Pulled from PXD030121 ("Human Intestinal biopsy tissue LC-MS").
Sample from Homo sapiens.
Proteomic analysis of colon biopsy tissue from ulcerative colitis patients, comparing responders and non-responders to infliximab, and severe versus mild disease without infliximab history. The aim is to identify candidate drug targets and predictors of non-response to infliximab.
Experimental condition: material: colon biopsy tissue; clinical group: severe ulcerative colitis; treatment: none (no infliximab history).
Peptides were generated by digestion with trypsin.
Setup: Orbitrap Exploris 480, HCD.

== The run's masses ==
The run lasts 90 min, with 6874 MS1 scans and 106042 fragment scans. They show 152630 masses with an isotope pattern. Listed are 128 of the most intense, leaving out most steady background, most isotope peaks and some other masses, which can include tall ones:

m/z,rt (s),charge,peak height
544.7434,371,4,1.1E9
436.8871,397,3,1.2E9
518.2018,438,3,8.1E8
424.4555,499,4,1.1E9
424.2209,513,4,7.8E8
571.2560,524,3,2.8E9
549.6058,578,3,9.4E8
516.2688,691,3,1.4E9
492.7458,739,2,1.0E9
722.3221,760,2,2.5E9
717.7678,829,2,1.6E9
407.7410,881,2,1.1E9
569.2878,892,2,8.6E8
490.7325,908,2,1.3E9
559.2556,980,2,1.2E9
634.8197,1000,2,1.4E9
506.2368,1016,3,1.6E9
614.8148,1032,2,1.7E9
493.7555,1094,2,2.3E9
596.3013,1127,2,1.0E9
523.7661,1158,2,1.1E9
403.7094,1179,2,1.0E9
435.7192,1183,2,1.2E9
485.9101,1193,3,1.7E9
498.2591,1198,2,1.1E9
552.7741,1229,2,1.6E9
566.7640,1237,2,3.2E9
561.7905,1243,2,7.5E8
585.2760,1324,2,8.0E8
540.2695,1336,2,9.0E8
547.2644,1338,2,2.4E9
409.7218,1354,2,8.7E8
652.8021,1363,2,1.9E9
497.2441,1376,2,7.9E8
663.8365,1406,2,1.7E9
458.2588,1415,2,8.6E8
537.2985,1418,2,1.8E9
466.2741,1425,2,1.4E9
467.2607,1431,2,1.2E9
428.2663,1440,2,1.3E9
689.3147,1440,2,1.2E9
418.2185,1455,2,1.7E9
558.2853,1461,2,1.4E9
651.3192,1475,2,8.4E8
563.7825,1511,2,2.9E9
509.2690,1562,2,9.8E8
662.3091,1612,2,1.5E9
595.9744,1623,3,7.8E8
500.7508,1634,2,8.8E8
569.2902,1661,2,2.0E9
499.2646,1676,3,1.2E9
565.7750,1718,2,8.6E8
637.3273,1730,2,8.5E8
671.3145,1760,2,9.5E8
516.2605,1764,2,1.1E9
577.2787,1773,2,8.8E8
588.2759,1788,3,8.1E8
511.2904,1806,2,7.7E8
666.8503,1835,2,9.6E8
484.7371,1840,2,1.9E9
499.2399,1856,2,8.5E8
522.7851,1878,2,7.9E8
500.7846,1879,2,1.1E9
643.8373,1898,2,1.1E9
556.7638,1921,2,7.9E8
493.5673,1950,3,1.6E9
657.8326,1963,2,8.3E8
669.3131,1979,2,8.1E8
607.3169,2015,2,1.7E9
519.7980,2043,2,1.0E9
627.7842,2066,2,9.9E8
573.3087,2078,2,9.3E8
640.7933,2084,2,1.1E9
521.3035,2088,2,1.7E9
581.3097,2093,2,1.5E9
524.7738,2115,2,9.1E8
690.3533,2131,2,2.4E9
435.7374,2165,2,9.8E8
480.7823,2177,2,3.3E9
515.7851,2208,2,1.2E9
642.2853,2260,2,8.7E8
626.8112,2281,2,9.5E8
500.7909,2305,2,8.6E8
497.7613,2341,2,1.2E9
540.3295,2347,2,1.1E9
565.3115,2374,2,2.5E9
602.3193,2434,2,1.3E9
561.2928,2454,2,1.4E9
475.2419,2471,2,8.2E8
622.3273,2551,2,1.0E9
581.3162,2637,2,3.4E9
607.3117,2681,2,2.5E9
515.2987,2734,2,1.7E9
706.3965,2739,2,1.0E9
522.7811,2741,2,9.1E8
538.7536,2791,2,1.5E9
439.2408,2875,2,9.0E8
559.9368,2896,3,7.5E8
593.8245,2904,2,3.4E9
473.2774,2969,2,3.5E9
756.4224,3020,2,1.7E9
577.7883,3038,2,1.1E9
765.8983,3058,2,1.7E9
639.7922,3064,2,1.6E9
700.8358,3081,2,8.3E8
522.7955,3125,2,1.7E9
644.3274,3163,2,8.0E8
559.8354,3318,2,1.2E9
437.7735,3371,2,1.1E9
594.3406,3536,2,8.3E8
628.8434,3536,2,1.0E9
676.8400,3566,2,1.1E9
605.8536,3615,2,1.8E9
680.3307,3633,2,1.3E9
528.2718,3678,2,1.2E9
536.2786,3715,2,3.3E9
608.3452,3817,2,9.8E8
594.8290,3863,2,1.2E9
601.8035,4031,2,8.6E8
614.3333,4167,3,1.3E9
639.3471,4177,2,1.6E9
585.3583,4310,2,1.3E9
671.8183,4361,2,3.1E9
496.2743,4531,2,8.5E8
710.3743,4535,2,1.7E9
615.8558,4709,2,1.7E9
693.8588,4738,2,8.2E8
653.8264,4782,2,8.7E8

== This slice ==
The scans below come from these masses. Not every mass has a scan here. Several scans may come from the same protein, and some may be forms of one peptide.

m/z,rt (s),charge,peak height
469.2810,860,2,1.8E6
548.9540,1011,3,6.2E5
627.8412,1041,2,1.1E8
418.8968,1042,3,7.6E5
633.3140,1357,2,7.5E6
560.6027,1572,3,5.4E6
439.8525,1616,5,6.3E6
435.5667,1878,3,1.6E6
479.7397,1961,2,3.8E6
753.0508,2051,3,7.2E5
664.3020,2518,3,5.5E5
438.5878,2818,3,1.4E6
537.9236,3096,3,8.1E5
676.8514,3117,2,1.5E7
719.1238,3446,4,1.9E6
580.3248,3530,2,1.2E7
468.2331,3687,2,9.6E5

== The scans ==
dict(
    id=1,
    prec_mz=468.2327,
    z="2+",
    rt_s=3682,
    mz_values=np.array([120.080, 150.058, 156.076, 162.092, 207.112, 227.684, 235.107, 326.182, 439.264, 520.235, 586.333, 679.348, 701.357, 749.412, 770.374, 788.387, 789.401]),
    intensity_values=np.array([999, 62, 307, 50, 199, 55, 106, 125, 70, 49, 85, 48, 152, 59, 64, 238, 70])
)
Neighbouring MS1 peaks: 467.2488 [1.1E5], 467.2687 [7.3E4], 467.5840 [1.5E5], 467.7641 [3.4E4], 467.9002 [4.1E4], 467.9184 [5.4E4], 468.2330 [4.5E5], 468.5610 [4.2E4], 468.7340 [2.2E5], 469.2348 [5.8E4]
Peak identities: 156.08 (y1 +H); 326.18 (y3 +GL); 439.26 (y4 +L); 586.33 (y5 +F); 701.36 (y6 +D); 788.39 (y7 +S); 235.11 (b2 +FS); 770.37 (y7-H2O); 207.11 (a2); 120.08 (imm. F)
Suggested sequence: FSDFLGLH
Estimated probability: 0.99

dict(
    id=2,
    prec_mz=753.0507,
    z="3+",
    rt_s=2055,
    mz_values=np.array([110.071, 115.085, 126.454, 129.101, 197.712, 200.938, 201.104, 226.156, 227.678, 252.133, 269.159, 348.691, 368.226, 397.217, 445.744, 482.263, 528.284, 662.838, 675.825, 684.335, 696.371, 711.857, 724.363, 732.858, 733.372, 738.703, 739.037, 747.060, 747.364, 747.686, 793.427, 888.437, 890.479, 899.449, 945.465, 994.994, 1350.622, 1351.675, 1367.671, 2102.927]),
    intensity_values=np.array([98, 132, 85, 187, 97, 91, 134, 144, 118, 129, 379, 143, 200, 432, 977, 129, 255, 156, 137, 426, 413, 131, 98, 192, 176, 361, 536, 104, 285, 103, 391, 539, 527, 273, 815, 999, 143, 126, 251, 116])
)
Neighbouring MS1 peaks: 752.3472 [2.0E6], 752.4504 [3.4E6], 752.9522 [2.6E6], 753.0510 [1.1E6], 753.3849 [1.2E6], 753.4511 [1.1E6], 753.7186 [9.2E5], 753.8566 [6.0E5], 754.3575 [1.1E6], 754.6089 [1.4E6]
Peak identities: nothing assigned
Suggested sequence: unknown

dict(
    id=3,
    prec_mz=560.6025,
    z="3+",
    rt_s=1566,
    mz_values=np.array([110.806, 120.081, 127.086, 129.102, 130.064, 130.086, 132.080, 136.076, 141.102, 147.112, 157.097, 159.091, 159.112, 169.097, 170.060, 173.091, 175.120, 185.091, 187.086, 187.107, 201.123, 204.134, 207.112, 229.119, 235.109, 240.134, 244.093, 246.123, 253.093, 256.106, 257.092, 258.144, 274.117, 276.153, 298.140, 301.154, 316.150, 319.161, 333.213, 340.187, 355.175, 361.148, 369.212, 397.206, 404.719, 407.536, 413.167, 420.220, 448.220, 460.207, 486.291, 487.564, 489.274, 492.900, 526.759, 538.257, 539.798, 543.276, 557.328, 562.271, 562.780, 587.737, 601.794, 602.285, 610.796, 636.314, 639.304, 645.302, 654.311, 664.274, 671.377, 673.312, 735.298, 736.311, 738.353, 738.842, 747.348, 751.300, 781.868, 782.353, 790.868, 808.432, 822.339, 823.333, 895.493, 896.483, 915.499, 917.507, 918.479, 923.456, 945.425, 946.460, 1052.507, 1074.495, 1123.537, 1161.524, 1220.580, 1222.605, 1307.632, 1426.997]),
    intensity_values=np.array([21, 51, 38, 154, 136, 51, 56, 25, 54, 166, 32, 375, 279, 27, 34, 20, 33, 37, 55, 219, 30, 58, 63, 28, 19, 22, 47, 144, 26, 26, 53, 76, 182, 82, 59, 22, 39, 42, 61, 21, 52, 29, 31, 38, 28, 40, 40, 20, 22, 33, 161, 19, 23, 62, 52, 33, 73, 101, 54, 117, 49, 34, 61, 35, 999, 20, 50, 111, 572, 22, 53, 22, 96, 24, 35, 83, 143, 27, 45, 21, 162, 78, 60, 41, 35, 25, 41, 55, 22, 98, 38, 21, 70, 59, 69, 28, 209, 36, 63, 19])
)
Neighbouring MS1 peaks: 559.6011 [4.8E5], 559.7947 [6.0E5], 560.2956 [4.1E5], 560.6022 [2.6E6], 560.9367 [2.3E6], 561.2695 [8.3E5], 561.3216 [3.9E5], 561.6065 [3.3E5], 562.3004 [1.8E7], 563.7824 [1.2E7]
Peak identities: 147.11 (y1 +K); 276.15 (y2 +E); 486.29 (y4 +PI); 557.33 (y5 +A); 671.38 (y6 +N); 808.43 (y7 +H); 404.72 (y7++); 923.46 (y8 +D); 1052.51 (y9 +E); 526.76 (y9++); 1123.54 (y10 +A); 562.27 (y10++); 1220.58 (y11 +P); 610.80 (y11++); 1307.63 (y12 +S); 654.31 (y12++); 747.35 (y13++ +W); 790.87 (y14++ +S); 187.11 (b2 +VS); 129.10 (y1-H2O); 130.09 (y1-NH3); 258.14 (y2-H2O); 601.79 (y11-H2O++); 602.29 (y11-NH3++); 645.30 (y12-H2O++); 738.35 (y13-H2O++); 738.84 (y13-NH3++); 781.87 (y14-H2O++); 782.35 (y14-NH3++); 169.10 (b2-H2O); 355.18 (b3-H2O); 159.11 (a2); 157.10 (internal SP-CO); 185.09 (internal SP); 246.12 (internal SW-CO); 253.09 (internal DH); 256.11 (internal SW-H2O); 274.12 (internal SW); 298.14 (internal PAE); 340.19 (internal PIE); 361.15 (internal SWS); 413.17 (internal PAED); 159.09 (imm. W)
Suggested sequence: VSWSPAEDHNAPIEK
Estimated probability: 0.99

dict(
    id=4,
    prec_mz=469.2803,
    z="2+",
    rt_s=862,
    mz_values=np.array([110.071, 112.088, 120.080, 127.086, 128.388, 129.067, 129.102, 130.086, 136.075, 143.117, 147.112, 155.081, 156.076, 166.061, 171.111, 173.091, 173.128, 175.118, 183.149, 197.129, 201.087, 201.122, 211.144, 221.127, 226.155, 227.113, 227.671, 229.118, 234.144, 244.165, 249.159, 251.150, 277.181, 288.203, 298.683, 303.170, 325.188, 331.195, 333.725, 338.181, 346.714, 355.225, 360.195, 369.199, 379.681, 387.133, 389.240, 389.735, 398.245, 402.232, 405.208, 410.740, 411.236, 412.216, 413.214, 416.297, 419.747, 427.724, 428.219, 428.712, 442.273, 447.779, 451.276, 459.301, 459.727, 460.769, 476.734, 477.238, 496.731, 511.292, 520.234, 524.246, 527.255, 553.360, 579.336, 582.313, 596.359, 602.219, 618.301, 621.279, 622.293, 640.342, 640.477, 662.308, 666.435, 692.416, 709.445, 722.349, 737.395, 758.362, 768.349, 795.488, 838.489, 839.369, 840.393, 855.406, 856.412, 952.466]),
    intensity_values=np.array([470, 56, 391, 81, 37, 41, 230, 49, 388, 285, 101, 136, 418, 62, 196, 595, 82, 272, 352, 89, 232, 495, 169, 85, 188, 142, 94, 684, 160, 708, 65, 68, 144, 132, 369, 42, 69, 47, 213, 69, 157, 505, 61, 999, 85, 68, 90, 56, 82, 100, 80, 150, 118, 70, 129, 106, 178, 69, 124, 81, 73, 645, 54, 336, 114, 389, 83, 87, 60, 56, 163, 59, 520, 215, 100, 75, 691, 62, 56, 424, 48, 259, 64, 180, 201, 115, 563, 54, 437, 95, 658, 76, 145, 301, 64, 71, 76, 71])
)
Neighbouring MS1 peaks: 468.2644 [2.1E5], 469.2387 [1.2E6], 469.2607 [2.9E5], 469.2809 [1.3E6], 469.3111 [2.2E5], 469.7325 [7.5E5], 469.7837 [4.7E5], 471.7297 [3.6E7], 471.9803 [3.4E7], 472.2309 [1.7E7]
Peak identities: 175.12 (y1 +R); 288.20 (y2 +L); 459.30 (y3 +K[+43.0058]); 596.36 (y4 +H); 298.68 (y4++); 709.45 (y5 +I); 355.23 (y5++); 838.49 (y6 +E); 419.75 (y6++); 229.12 (b2 +VE); 442.27 (y3-NH3); 579.34 (y4-NH3); 692.42 (y5-NH3); 346.71 (y5-NH3++); 410.74 (y6-H2O++); 411.24 (y6-NH3++); 201.12 (a2); 460.77 (parent-NH3++); 110.07 (imm. H); 112.09 (imm. R-NH3)
Suggested sequence: VEIHK[+43.0058]LR
Estimated probability: 0.90

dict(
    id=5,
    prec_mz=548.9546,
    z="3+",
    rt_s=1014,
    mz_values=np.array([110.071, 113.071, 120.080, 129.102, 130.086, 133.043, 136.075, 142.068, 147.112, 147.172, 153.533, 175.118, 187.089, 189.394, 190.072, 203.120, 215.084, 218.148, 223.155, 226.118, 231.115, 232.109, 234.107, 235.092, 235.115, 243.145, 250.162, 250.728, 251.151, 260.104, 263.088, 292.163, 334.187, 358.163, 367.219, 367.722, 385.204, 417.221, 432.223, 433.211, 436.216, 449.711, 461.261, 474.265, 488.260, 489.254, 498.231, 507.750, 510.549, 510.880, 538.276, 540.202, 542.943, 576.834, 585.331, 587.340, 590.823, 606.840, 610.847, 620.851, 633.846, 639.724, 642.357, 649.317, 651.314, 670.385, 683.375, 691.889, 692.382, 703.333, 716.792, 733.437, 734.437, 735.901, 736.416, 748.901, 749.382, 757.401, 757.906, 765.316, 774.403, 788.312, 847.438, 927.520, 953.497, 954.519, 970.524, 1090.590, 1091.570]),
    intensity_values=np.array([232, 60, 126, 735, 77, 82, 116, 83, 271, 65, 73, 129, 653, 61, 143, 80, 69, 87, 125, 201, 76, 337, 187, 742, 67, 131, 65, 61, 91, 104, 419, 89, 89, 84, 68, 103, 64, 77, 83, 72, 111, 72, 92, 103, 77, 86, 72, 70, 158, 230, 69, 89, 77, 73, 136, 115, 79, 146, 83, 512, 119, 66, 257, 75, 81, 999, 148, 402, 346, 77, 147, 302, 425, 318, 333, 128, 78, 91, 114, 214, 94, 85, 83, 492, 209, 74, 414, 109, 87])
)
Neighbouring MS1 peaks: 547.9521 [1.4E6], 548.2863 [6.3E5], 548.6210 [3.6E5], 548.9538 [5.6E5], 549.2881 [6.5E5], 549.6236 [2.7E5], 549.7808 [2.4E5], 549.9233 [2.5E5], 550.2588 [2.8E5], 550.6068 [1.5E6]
Peak identities: 147.11 (y1 +K); 218.15 (y2 +A); 474.27 (y4 +QQ); 587.34 (y5 +I); 970.52 (y8 +PDK[+43.0058]); 606.84 (y10++ +NK); 642.36 (y11++ +A); 691.89 (y12++ +V); 757.40 (y13++ +M); 263.09 (b2 +MM); 129.10 (y1-H2O); 130.09 (y1-NH3); 953.50 (y8-NH3); 633.85 (y11-NH3++); 683.38 (y12-NH3++); 748.90 (y13-NH3++); 235.09 (a2); 542.94 (parent-H2O+++); 757.91 (y13++ 13C)
Suggested sequence: MMVANKPDK[+43.0058]IQQAK
Estimated probability: 0.50
Other possibilities: MMVANK[+43.0058]PDKIQQAK - 0.35

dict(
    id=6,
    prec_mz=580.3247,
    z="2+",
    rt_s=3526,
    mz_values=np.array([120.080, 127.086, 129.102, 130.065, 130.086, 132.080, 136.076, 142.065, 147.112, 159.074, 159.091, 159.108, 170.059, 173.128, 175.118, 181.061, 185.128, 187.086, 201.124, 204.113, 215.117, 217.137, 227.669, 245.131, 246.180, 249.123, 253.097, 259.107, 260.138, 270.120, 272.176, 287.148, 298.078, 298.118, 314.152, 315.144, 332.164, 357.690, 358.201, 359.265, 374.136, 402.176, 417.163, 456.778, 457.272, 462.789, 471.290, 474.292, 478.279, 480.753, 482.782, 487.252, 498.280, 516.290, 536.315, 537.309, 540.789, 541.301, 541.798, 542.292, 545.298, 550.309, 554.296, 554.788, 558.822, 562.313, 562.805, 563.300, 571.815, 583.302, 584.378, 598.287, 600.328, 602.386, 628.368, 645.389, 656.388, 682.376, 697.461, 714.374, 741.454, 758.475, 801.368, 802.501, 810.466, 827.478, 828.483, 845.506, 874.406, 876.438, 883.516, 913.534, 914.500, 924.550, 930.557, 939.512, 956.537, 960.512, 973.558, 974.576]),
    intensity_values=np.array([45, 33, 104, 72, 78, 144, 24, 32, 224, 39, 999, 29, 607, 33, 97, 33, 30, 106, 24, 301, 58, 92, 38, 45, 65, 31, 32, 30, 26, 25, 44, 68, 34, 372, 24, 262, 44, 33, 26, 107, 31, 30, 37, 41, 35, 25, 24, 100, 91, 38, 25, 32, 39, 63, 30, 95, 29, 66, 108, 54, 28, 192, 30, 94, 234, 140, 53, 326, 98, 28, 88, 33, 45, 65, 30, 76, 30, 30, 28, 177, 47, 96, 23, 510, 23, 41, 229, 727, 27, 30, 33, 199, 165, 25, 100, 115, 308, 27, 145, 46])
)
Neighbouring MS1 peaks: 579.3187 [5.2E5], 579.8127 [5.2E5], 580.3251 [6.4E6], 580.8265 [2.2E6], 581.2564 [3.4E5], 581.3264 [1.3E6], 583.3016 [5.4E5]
Peak identities: 147.11 (y1 +K); 246.18 (y2 +V); 359.27 (y3 +L); 474.29 (y4 +D); 645.39 (y5 +K[+43.0058]); 758.48 (y6 +L); 845.51 (y7 +S); 973.56 (y8 +Q); 315.14 (b2 +WQ); 402.18 (b3 +S); 129.10 (y1-H2O); 130.09 (y1-NH3); 628.37 (y5-NH3); 741.45 (y6-NH3); 828.48 (y7-NH3); 956.54 (y8-NH3); 478.28 (y8-H2O++); 298.12 (b2-NH3); 287.15 (a2); 571.82 (parent-NH3++); 173.13 (internal SL-CO); 201.12 (internal SL); 487.25 (internal SLK[+43.0058]D); 159.09 (imm. W)
Suggested sequence: WQSLK[+43.0058]DLVK
Estimated probability: 0.90

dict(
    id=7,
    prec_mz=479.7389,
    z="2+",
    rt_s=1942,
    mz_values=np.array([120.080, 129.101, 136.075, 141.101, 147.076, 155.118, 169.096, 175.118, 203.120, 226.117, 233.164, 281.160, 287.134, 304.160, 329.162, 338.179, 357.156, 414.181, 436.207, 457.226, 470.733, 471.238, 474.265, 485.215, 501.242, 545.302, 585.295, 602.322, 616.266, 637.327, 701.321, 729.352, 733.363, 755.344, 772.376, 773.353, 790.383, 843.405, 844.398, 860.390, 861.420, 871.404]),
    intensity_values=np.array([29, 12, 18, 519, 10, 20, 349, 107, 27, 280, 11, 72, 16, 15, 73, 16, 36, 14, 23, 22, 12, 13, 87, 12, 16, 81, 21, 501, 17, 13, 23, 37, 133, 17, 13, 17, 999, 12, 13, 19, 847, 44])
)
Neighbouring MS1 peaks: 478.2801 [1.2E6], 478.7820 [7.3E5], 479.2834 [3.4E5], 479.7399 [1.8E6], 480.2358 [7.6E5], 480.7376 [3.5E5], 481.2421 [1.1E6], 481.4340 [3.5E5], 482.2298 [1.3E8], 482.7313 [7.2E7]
Peak identities: 175.12 (y1 +R); 304.16 (y2 +E); 474.27 (y4 +GL); 545.30 (y5 +A); 602.32 (y6 +G); 733.36 (y7 +M); 790.38 (y8 +G); 861.42 (y9 +A); 169.10 (b2 +PA); 226.12 (b3 +G); 357.16 (b4 +M); 414.18 (b5 +G); 485.22 (b6 +A); 287.13 (y2-NH3); 585.30 (y6-NH3); 772.38 (y8-H2O); 773.35 (y8-NH3); 843.41 (y9-H2O); 844.40 (y9-NH3); 141.10 (a2); 329.16 (a4); 470.73 (parent-H2O++); 471.24 (parent-H2O++ 13C)
Suggested sequence: PAGMGAGLER
Estimated probability: 0.99

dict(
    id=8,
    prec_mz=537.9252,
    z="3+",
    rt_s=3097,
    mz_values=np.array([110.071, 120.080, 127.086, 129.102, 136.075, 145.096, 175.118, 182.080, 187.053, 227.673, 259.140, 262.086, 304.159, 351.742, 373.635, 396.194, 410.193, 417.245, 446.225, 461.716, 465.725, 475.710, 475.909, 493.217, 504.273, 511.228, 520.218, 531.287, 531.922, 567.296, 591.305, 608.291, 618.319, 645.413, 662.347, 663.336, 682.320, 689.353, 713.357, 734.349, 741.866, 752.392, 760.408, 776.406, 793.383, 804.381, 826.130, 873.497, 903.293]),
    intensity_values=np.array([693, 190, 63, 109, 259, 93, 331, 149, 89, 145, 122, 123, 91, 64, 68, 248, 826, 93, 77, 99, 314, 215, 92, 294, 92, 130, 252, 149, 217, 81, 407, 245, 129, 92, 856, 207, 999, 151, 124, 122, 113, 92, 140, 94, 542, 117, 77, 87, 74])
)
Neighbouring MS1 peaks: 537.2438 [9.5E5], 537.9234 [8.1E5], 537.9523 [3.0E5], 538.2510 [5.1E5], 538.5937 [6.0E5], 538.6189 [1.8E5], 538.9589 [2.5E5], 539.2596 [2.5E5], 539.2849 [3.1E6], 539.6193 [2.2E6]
Peak identities: nothing assigned
Suggested sequence: no reliable match

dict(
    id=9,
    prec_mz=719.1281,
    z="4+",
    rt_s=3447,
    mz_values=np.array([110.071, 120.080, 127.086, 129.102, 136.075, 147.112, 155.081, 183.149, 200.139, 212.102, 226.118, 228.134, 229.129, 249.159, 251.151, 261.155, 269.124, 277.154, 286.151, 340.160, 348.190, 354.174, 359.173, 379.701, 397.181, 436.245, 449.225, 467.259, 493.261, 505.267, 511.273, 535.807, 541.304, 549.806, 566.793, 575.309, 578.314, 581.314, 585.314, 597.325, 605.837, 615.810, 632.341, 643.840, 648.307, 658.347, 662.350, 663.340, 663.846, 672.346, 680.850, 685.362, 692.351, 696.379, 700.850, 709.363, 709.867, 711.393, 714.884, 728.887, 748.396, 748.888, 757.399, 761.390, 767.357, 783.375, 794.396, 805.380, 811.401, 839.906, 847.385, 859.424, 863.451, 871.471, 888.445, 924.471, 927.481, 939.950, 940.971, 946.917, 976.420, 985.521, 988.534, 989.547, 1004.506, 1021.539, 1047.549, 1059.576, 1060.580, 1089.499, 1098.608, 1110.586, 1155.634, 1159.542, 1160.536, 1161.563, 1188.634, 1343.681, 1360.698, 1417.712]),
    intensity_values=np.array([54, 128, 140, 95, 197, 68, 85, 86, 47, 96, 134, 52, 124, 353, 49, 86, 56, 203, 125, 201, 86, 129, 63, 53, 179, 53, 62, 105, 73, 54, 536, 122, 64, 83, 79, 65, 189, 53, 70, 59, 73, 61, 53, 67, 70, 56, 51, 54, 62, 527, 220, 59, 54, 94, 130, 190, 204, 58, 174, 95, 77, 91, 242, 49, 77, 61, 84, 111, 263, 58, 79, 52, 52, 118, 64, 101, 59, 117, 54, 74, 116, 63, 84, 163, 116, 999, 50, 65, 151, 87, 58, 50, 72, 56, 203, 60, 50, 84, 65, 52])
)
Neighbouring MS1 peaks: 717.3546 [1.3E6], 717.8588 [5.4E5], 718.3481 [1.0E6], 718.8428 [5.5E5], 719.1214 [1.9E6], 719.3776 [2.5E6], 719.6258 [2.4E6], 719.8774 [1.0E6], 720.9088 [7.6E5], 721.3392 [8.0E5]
Peak identities: 147.11 (y1 +K); 261.16 (y2 +N); 696.38 (y6); 811.40 (y7 +D); 1021.54 (y9 +PI); 511.27 (y9++); 575.31 (y10++ +Q); 1360.70 (y13 +PGG); 680.85 (y13++); 1417.71 (y14 +G); 709.36 (y14++); 888.45 (y18++); 226.12 (b2 +PQ); 354.17 (b3 +Q); 467.26 (b4 +L); 379.70 (b7++ +PHG); 871.47 (b8 +L); 436.25 (b8++); 985.52 (b10 +GG); 493.26 (b10++); 1098.61 (b11 +I); 549.81 (b11++); 1155.63 (b12 +G); 578.31 (b12++); 643.84 (b13++ +M); 1343.68 (b14 +G); 672.35 (b14++); 728.89 (b15++ +L); 757.40 (b16++ +G); 129.10 (y1-H2O); 1004.51 (y9-NH3); 566.79 (y10-NH3++); 700.85 (y14-NH3++); 663.34 (b14-H2O++); 748.40 (b16-H2O++); 748.89 (b16-NH3++); 127.09 (internal GP-CO); 155.08 (internal GP); 200.14 (internal LN-CO); 212.10 (internal GPG); 228.13 (internal LN); 251.15 (internal HL); 269.12 (internal GPGG); 340.16 (internal PGGQ); 359.17 (internal GIGM); 648.31 (internal PIDANH); 110.07 (imm. H); 663.85 (b14-H2O++ 13C); 709.87 (y14++ 13C)
Suggested sequence: PQQLPHGLGGIGMGLGPGGQPIDANHLNK
Estimated probability: 0.90

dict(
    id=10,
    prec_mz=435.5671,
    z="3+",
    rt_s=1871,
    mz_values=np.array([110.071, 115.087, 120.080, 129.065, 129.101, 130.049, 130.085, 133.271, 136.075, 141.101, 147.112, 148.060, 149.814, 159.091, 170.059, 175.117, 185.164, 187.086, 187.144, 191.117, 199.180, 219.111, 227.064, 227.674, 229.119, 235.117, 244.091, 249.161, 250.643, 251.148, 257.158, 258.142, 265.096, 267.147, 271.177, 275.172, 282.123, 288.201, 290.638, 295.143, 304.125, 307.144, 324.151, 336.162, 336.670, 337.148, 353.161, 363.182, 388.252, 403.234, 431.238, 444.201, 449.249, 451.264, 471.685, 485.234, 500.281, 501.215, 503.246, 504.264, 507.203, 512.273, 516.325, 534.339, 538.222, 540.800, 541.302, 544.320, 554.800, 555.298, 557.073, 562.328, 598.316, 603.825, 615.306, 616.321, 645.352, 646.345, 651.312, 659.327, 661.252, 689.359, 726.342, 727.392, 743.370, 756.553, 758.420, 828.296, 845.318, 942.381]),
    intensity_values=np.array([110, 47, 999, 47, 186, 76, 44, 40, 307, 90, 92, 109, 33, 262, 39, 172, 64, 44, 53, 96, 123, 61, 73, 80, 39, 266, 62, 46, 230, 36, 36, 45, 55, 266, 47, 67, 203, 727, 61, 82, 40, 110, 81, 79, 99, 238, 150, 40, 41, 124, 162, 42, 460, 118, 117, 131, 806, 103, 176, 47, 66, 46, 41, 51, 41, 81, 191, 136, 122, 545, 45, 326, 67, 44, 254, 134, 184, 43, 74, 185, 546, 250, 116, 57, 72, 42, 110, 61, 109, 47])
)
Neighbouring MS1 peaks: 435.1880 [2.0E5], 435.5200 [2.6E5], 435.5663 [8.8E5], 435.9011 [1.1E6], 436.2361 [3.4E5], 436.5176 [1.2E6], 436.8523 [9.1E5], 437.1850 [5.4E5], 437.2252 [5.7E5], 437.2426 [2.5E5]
Peak identities: 175.12 (y1 +R); 288.20 (y2 +L); 403.23 (y3 +D); 500.28 (y4 +P); 250.64 (y4++); 615.31 (y5 +D); 743.37 (y6 +Q); 235.12 (b2 +HP); 336.16 (b3 +T); 449.25 (b4 +L); 562.33 (b5 +L); 271.18 (y2-NH3); 726.34 (y6-NH3); 363.18 (y6-H2O++); 431.24 (b4-H2O); 544.32 (b5-H2O); 534.34 (a5); 110.07 (imm. H)
Suggested sequence: HPTLLQDPDLR
Estimated probability: 0.99

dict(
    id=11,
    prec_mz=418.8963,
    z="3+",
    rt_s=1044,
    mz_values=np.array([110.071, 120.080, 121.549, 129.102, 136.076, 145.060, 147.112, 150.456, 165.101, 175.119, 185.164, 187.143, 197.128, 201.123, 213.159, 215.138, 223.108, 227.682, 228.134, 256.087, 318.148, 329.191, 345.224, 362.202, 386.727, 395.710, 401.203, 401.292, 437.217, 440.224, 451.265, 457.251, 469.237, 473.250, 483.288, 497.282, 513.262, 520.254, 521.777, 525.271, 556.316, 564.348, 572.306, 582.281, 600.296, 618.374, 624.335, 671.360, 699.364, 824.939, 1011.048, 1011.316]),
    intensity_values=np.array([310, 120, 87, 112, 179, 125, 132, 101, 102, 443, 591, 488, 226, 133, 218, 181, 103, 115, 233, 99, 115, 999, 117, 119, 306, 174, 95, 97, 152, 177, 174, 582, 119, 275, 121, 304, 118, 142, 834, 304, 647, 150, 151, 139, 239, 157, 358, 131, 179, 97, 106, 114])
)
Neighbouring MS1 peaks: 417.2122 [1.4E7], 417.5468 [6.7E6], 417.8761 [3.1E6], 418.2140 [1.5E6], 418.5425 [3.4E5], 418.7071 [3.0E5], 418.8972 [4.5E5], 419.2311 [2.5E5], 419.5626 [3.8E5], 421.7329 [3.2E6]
Peak identities: 175.12 (y1 +R); 329.19 (y3 +PG); 165.10 (y3++); 457.25 (y4 +Q); 556.32 (y5 +V); 213.16 (b2 +LV); 600.30 (b7); 699.36 (b8 +V); 440.22 (y4-NH3); 525.27 (b6-H2O); 582.28 (b7-H2O); 185.16 (a2); 572.31 (a7); 145.06 (internal SG); 228.13 (internal VQ)
Suggested sequence: LVESGGGVVQPGR
Estimated probability: 0.99

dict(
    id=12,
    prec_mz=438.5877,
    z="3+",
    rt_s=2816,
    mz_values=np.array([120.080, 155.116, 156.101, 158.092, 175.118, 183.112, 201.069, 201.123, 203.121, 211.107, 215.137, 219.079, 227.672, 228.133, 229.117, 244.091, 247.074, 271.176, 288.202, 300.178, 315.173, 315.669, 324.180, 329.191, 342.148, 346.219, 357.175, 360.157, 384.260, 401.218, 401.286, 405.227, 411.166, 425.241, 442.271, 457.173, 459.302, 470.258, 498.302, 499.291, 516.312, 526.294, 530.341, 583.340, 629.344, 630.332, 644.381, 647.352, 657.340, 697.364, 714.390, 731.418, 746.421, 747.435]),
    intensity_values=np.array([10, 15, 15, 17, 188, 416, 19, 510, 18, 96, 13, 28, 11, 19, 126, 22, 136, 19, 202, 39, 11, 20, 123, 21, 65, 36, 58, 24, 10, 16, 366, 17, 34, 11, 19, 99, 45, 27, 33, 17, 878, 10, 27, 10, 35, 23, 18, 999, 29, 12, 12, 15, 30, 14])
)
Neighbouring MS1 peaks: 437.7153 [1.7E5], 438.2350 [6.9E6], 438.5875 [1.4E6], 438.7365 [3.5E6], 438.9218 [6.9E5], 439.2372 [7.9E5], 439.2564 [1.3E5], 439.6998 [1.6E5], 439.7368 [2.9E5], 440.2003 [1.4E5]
Peak identities: 175.12 (y1 +R); 346.22 (y2 +K[+43.0058]); 459.30 (y3 +L); 530.34 (y4 +A); 644.38 (y5 +N); 731.42 (y6 +S); 228.13 (b2 +IN); 357.18 (b3 +E); 470.26 (b4 +I); 583.34 (b5 +L); 158.09 (y1-NH3); 329.19 (y2-NH3); 442.27 (y3-NH3); 714.39 (y6-NH3); 211.11 (b2-NH3)
Suggested sequence: INEILSNALK[+43.0058]R
Estimated probability: 0.40

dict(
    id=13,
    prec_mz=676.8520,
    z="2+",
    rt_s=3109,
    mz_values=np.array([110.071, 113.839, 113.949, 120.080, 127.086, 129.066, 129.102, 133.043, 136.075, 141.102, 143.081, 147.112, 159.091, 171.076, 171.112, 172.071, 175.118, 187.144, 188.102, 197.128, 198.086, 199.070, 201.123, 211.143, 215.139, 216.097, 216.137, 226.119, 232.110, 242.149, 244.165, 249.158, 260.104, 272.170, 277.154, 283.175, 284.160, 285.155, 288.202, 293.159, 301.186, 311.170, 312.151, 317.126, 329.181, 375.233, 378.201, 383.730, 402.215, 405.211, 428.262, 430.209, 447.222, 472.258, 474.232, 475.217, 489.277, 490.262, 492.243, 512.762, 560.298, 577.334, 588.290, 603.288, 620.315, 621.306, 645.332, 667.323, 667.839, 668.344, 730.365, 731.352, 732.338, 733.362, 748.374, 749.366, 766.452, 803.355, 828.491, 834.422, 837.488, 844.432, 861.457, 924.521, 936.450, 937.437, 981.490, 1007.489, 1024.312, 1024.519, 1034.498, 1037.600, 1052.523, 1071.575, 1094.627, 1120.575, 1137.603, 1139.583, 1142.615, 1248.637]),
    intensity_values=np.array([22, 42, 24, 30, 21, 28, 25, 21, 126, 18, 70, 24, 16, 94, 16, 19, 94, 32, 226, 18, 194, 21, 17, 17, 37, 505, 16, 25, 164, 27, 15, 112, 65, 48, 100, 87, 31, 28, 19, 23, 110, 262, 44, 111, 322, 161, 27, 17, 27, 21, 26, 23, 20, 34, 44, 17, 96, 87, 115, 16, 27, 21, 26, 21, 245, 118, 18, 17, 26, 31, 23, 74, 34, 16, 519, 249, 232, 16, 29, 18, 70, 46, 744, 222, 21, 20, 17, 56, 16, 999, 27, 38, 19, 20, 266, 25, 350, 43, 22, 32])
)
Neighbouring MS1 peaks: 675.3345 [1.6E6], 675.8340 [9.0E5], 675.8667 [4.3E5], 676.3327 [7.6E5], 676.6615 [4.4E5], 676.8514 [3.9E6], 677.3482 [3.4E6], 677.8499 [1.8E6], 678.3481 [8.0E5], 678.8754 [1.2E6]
Peak identities: 175.12 (y1 +R); 288.20 (y2 +L); 375.23 (y3 +S); 489.28 (y4 +N); 620.32 (y5 +M); 748.37 (y6 +Q); 861.46 (y7 +L); 1024.52 (y8 +Y); 512.76 (y8++); 1137.60 (y9 +L); 216.10 (b2 +NT); 329.18 (b3 +L); 492.24 (b4 +Y); 603.29 (y5-NH3); 730.37 (y6-H2O); 731.35 (y6-NH3); 844.43 (y7-NH3); 1007.49 (y8-NH3); 1120.58 (y9-NH3); 560.30 (y9-H2O++); 198.09 (b2-H2O); 199.07 (b2-NH3); 311.17 (b3-H2O); 312.15 (b3-NH3); 474.23 (b4-H2O); 475.22 (b4-NH3); 188.10 (a2); 301.19 (a3); 667.84 (parent-H2O++); 187.14 (internal TL-CO); 197.13 (internal TL-H2O); 201.12 (internal SL); 215.14 (internal TL); 232.11 (internal QM-CO); 242.15 (internal LQ); 249.16 (internal LY-CO); 260.10 (internal QM); 277.15 (internal LY); 378.20 (internal TLY); 405.21 (internal YLQ); 136.08 (imm. Y); 668.34 (parent-H2O++ 13C)
Suggested sequence: NTLYLQMNSLR
Estimated probability: 0.99

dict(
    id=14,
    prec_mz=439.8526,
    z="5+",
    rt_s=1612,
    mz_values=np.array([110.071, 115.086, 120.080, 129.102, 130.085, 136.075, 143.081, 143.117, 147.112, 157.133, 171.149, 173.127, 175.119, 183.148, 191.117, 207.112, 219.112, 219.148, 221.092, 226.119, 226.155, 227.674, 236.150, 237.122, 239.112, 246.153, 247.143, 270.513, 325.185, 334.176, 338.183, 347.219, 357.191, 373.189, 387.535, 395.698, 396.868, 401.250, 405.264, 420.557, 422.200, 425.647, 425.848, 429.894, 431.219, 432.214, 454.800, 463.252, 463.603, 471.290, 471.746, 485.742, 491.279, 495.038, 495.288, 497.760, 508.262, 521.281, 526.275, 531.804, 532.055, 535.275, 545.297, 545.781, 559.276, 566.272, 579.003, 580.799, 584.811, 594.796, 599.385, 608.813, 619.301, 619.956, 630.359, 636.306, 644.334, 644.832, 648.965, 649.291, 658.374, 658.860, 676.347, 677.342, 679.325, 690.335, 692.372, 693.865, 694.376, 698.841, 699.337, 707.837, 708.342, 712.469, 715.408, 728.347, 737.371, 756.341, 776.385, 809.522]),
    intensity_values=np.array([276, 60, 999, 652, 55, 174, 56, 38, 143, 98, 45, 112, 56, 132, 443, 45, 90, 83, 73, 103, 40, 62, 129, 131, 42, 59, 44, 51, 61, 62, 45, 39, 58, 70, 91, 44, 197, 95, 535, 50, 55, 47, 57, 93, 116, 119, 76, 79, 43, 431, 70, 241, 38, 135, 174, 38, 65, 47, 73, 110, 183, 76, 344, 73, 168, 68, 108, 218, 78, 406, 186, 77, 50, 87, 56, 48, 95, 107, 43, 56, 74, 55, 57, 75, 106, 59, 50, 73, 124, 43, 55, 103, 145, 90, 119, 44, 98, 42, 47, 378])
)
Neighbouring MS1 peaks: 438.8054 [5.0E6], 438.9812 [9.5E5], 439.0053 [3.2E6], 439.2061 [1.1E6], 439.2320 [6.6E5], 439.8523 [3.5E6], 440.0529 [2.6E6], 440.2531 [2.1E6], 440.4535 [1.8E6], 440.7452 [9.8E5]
Peak identities: nothing assigned
Suggested sequence: no reliable match

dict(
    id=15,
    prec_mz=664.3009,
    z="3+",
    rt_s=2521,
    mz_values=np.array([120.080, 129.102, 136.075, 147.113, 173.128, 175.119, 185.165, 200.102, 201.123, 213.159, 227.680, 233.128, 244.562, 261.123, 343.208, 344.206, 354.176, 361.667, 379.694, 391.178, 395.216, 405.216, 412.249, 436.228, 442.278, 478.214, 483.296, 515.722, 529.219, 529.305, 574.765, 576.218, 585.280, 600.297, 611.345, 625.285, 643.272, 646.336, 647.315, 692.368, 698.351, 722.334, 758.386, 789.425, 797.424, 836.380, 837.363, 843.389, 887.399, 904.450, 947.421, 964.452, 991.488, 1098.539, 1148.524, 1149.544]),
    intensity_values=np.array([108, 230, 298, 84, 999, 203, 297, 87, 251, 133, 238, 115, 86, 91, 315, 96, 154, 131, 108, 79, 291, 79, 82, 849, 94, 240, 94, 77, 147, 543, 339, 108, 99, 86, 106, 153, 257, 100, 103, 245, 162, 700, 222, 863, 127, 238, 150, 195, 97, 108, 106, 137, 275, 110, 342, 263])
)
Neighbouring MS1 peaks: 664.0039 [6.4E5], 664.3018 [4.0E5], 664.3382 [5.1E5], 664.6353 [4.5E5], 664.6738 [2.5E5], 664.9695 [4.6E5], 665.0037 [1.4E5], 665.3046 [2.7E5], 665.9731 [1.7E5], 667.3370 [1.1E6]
Peak identities: 147.11 (y1 +K); 391.18 (y3 +ED); 478.21 (y4 +S); 625.29 (y5 +F); 722.33 (y6 +P); 361.67 (y6++); 836.38 (y7 +N); 964.45 (y8 +Q); 1148.52 (y10 +PS); 574.77 (y10++); 201.12 (b2 +SI); 600.30 (b7); 843.39 (b9 +QD); 129.10 (y1-H2O); 947.42 (y8-NH3); 887.40 (y17-NH3++); 354.18 (b5-H2O); 173.13 (a2); 120.08 (imm. F)
Suggested sequence: SIGGGIDQDPSQNPFSEDK
Estimated probability: 0.99

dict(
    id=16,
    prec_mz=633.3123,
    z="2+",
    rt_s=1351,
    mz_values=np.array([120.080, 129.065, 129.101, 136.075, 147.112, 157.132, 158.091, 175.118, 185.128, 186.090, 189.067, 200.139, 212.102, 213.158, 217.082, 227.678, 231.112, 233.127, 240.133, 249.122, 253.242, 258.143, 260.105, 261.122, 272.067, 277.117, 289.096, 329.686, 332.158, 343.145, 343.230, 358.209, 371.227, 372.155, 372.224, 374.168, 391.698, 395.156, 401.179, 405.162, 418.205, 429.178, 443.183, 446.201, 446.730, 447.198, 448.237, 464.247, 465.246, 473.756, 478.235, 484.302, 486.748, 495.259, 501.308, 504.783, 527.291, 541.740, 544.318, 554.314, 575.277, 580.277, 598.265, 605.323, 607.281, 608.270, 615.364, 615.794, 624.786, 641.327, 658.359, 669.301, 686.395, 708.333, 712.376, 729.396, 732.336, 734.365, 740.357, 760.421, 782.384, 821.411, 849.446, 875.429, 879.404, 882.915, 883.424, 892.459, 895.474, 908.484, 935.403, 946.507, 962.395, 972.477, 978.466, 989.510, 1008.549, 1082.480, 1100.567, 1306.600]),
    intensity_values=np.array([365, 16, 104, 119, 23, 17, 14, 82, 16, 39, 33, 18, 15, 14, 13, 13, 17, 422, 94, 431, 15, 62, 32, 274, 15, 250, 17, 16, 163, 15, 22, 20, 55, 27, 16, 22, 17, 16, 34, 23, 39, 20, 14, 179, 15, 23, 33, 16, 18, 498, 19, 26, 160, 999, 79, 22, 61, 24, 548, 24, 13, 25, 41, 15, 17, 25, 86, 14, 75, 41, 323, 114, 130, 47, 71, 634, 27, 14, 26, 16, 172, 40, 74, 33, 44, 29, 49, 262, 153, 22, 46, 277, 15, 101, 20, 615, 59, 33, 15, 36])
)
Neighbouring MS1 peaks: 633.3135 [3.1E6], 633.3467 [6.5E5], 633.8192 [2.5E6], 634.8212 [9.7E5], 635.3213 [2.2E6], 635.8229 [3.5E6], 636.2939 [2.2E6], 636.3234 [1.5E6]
Peak identities: 175.12 (y1 +R); 544.32 (y4 +PTK[+43.0058]); 658.36 (y5 +N); 329.69 (y5++); 729.40 (y6 +A); 892.46 (y7 +Y); 446.73 (y7++); 989.51 (y8 +P); 495.26 (y8++); 277.12 (b2 +FE); 374.17 (b3 +P); 608.27 (b5 +YA); 158.09 (y1-NH3); 527.29 (y4-NH3); 641.33 (y5-NH3); 712.38 (y6-NH3); 875.43 (y7-NH3); 972.48 (y8-NH3); 486.75 (y8-NH3++); 249.12 (a2); 580.28 (a5); 212.10 (internal NP); 233.13 (internal PY-CO); 261.12 (internal PY); 332.16 (internal PYA); 446.20 (internal PYAN); 120.08 (imm. F); 136.08 (imm. Y)
Suggested sequence: FEPYANPTK[+43.0058]R
Estimated probability: 0.85

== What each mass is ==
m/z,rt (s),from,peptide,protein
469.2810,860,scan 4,VEIHK[+43.0058]LR,TAX1BP3
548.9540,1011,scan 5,MMVANKPDK[+43.0058]IQQAK (site uncertain),SNX2
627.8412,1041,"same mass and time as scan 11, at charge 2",LVESGGGVVQPGR,IGHV3-30-3 (or a close relative)
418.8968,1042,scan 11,LVESGGGVVQPGR,IGHV3-30-3 (or a close relative)
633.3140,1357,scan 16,FEPYANPTK[+43.0058]R,HNRNPM
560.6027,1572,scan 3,VSWSPAEDHNAPIEK,L1CAM
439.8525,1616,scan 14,unassigned,-
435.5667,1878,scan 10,HPTLLQDPDLR,SNX2
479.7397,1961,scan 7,PAGMGAGLER,HNRNPM
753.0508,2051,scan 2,unassigned,-
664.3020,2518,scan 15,SIGGGIDQDPSQNPFSEDK,TAX1BP3
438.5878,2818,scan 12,INEILSNALK[+43.0058]R (only a guess),"HNRNPM, if the peptide is right"
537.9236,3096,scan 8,unassigned,-
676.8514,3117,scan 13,NTLYLQMNSLR,IGHV3-30-3 (or a close relative)
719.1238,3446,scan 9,PQQLPHGLGGIGMGLGPGGQPIDANHLNK,HNRNPM
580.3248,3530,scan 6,WQSLK[+43.0058]DLVK,HNRNPM
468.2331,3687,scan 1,FSDFLGLH,SNX2

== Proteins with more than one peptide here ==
- Scans 1, 5 and 10: 3 peptides of Sorting nexin-2 (SNX2, O60749). These scans cover residues 184-191, 249-259 and 434-447 of its 519 residues.
- Scans 4 and 15: 2 peptides of Tax1-binding protein 3 (TAX1BP3, O14907). These scans cover residues 16-22 and 32-50 of its 124 residues.
- Scans 6, 7, 9 and 16: 4 peptides of Heterogeneous nuclear ribonucleoprotein M (HNRNPM, P52272). These scans cover residues 61-70, 84-92, 294-322 and 534-543 of its 730 residues. Scan 12 may belong here too.
- Scans 11 and 13: 2 peptides of Immunoglobulin heavy variable 3-30-3 (IGHV3-30-3, P0DP02). These scans cover residues 23-35 and 96-106 of its 117 residues. Each could also come from a close relative.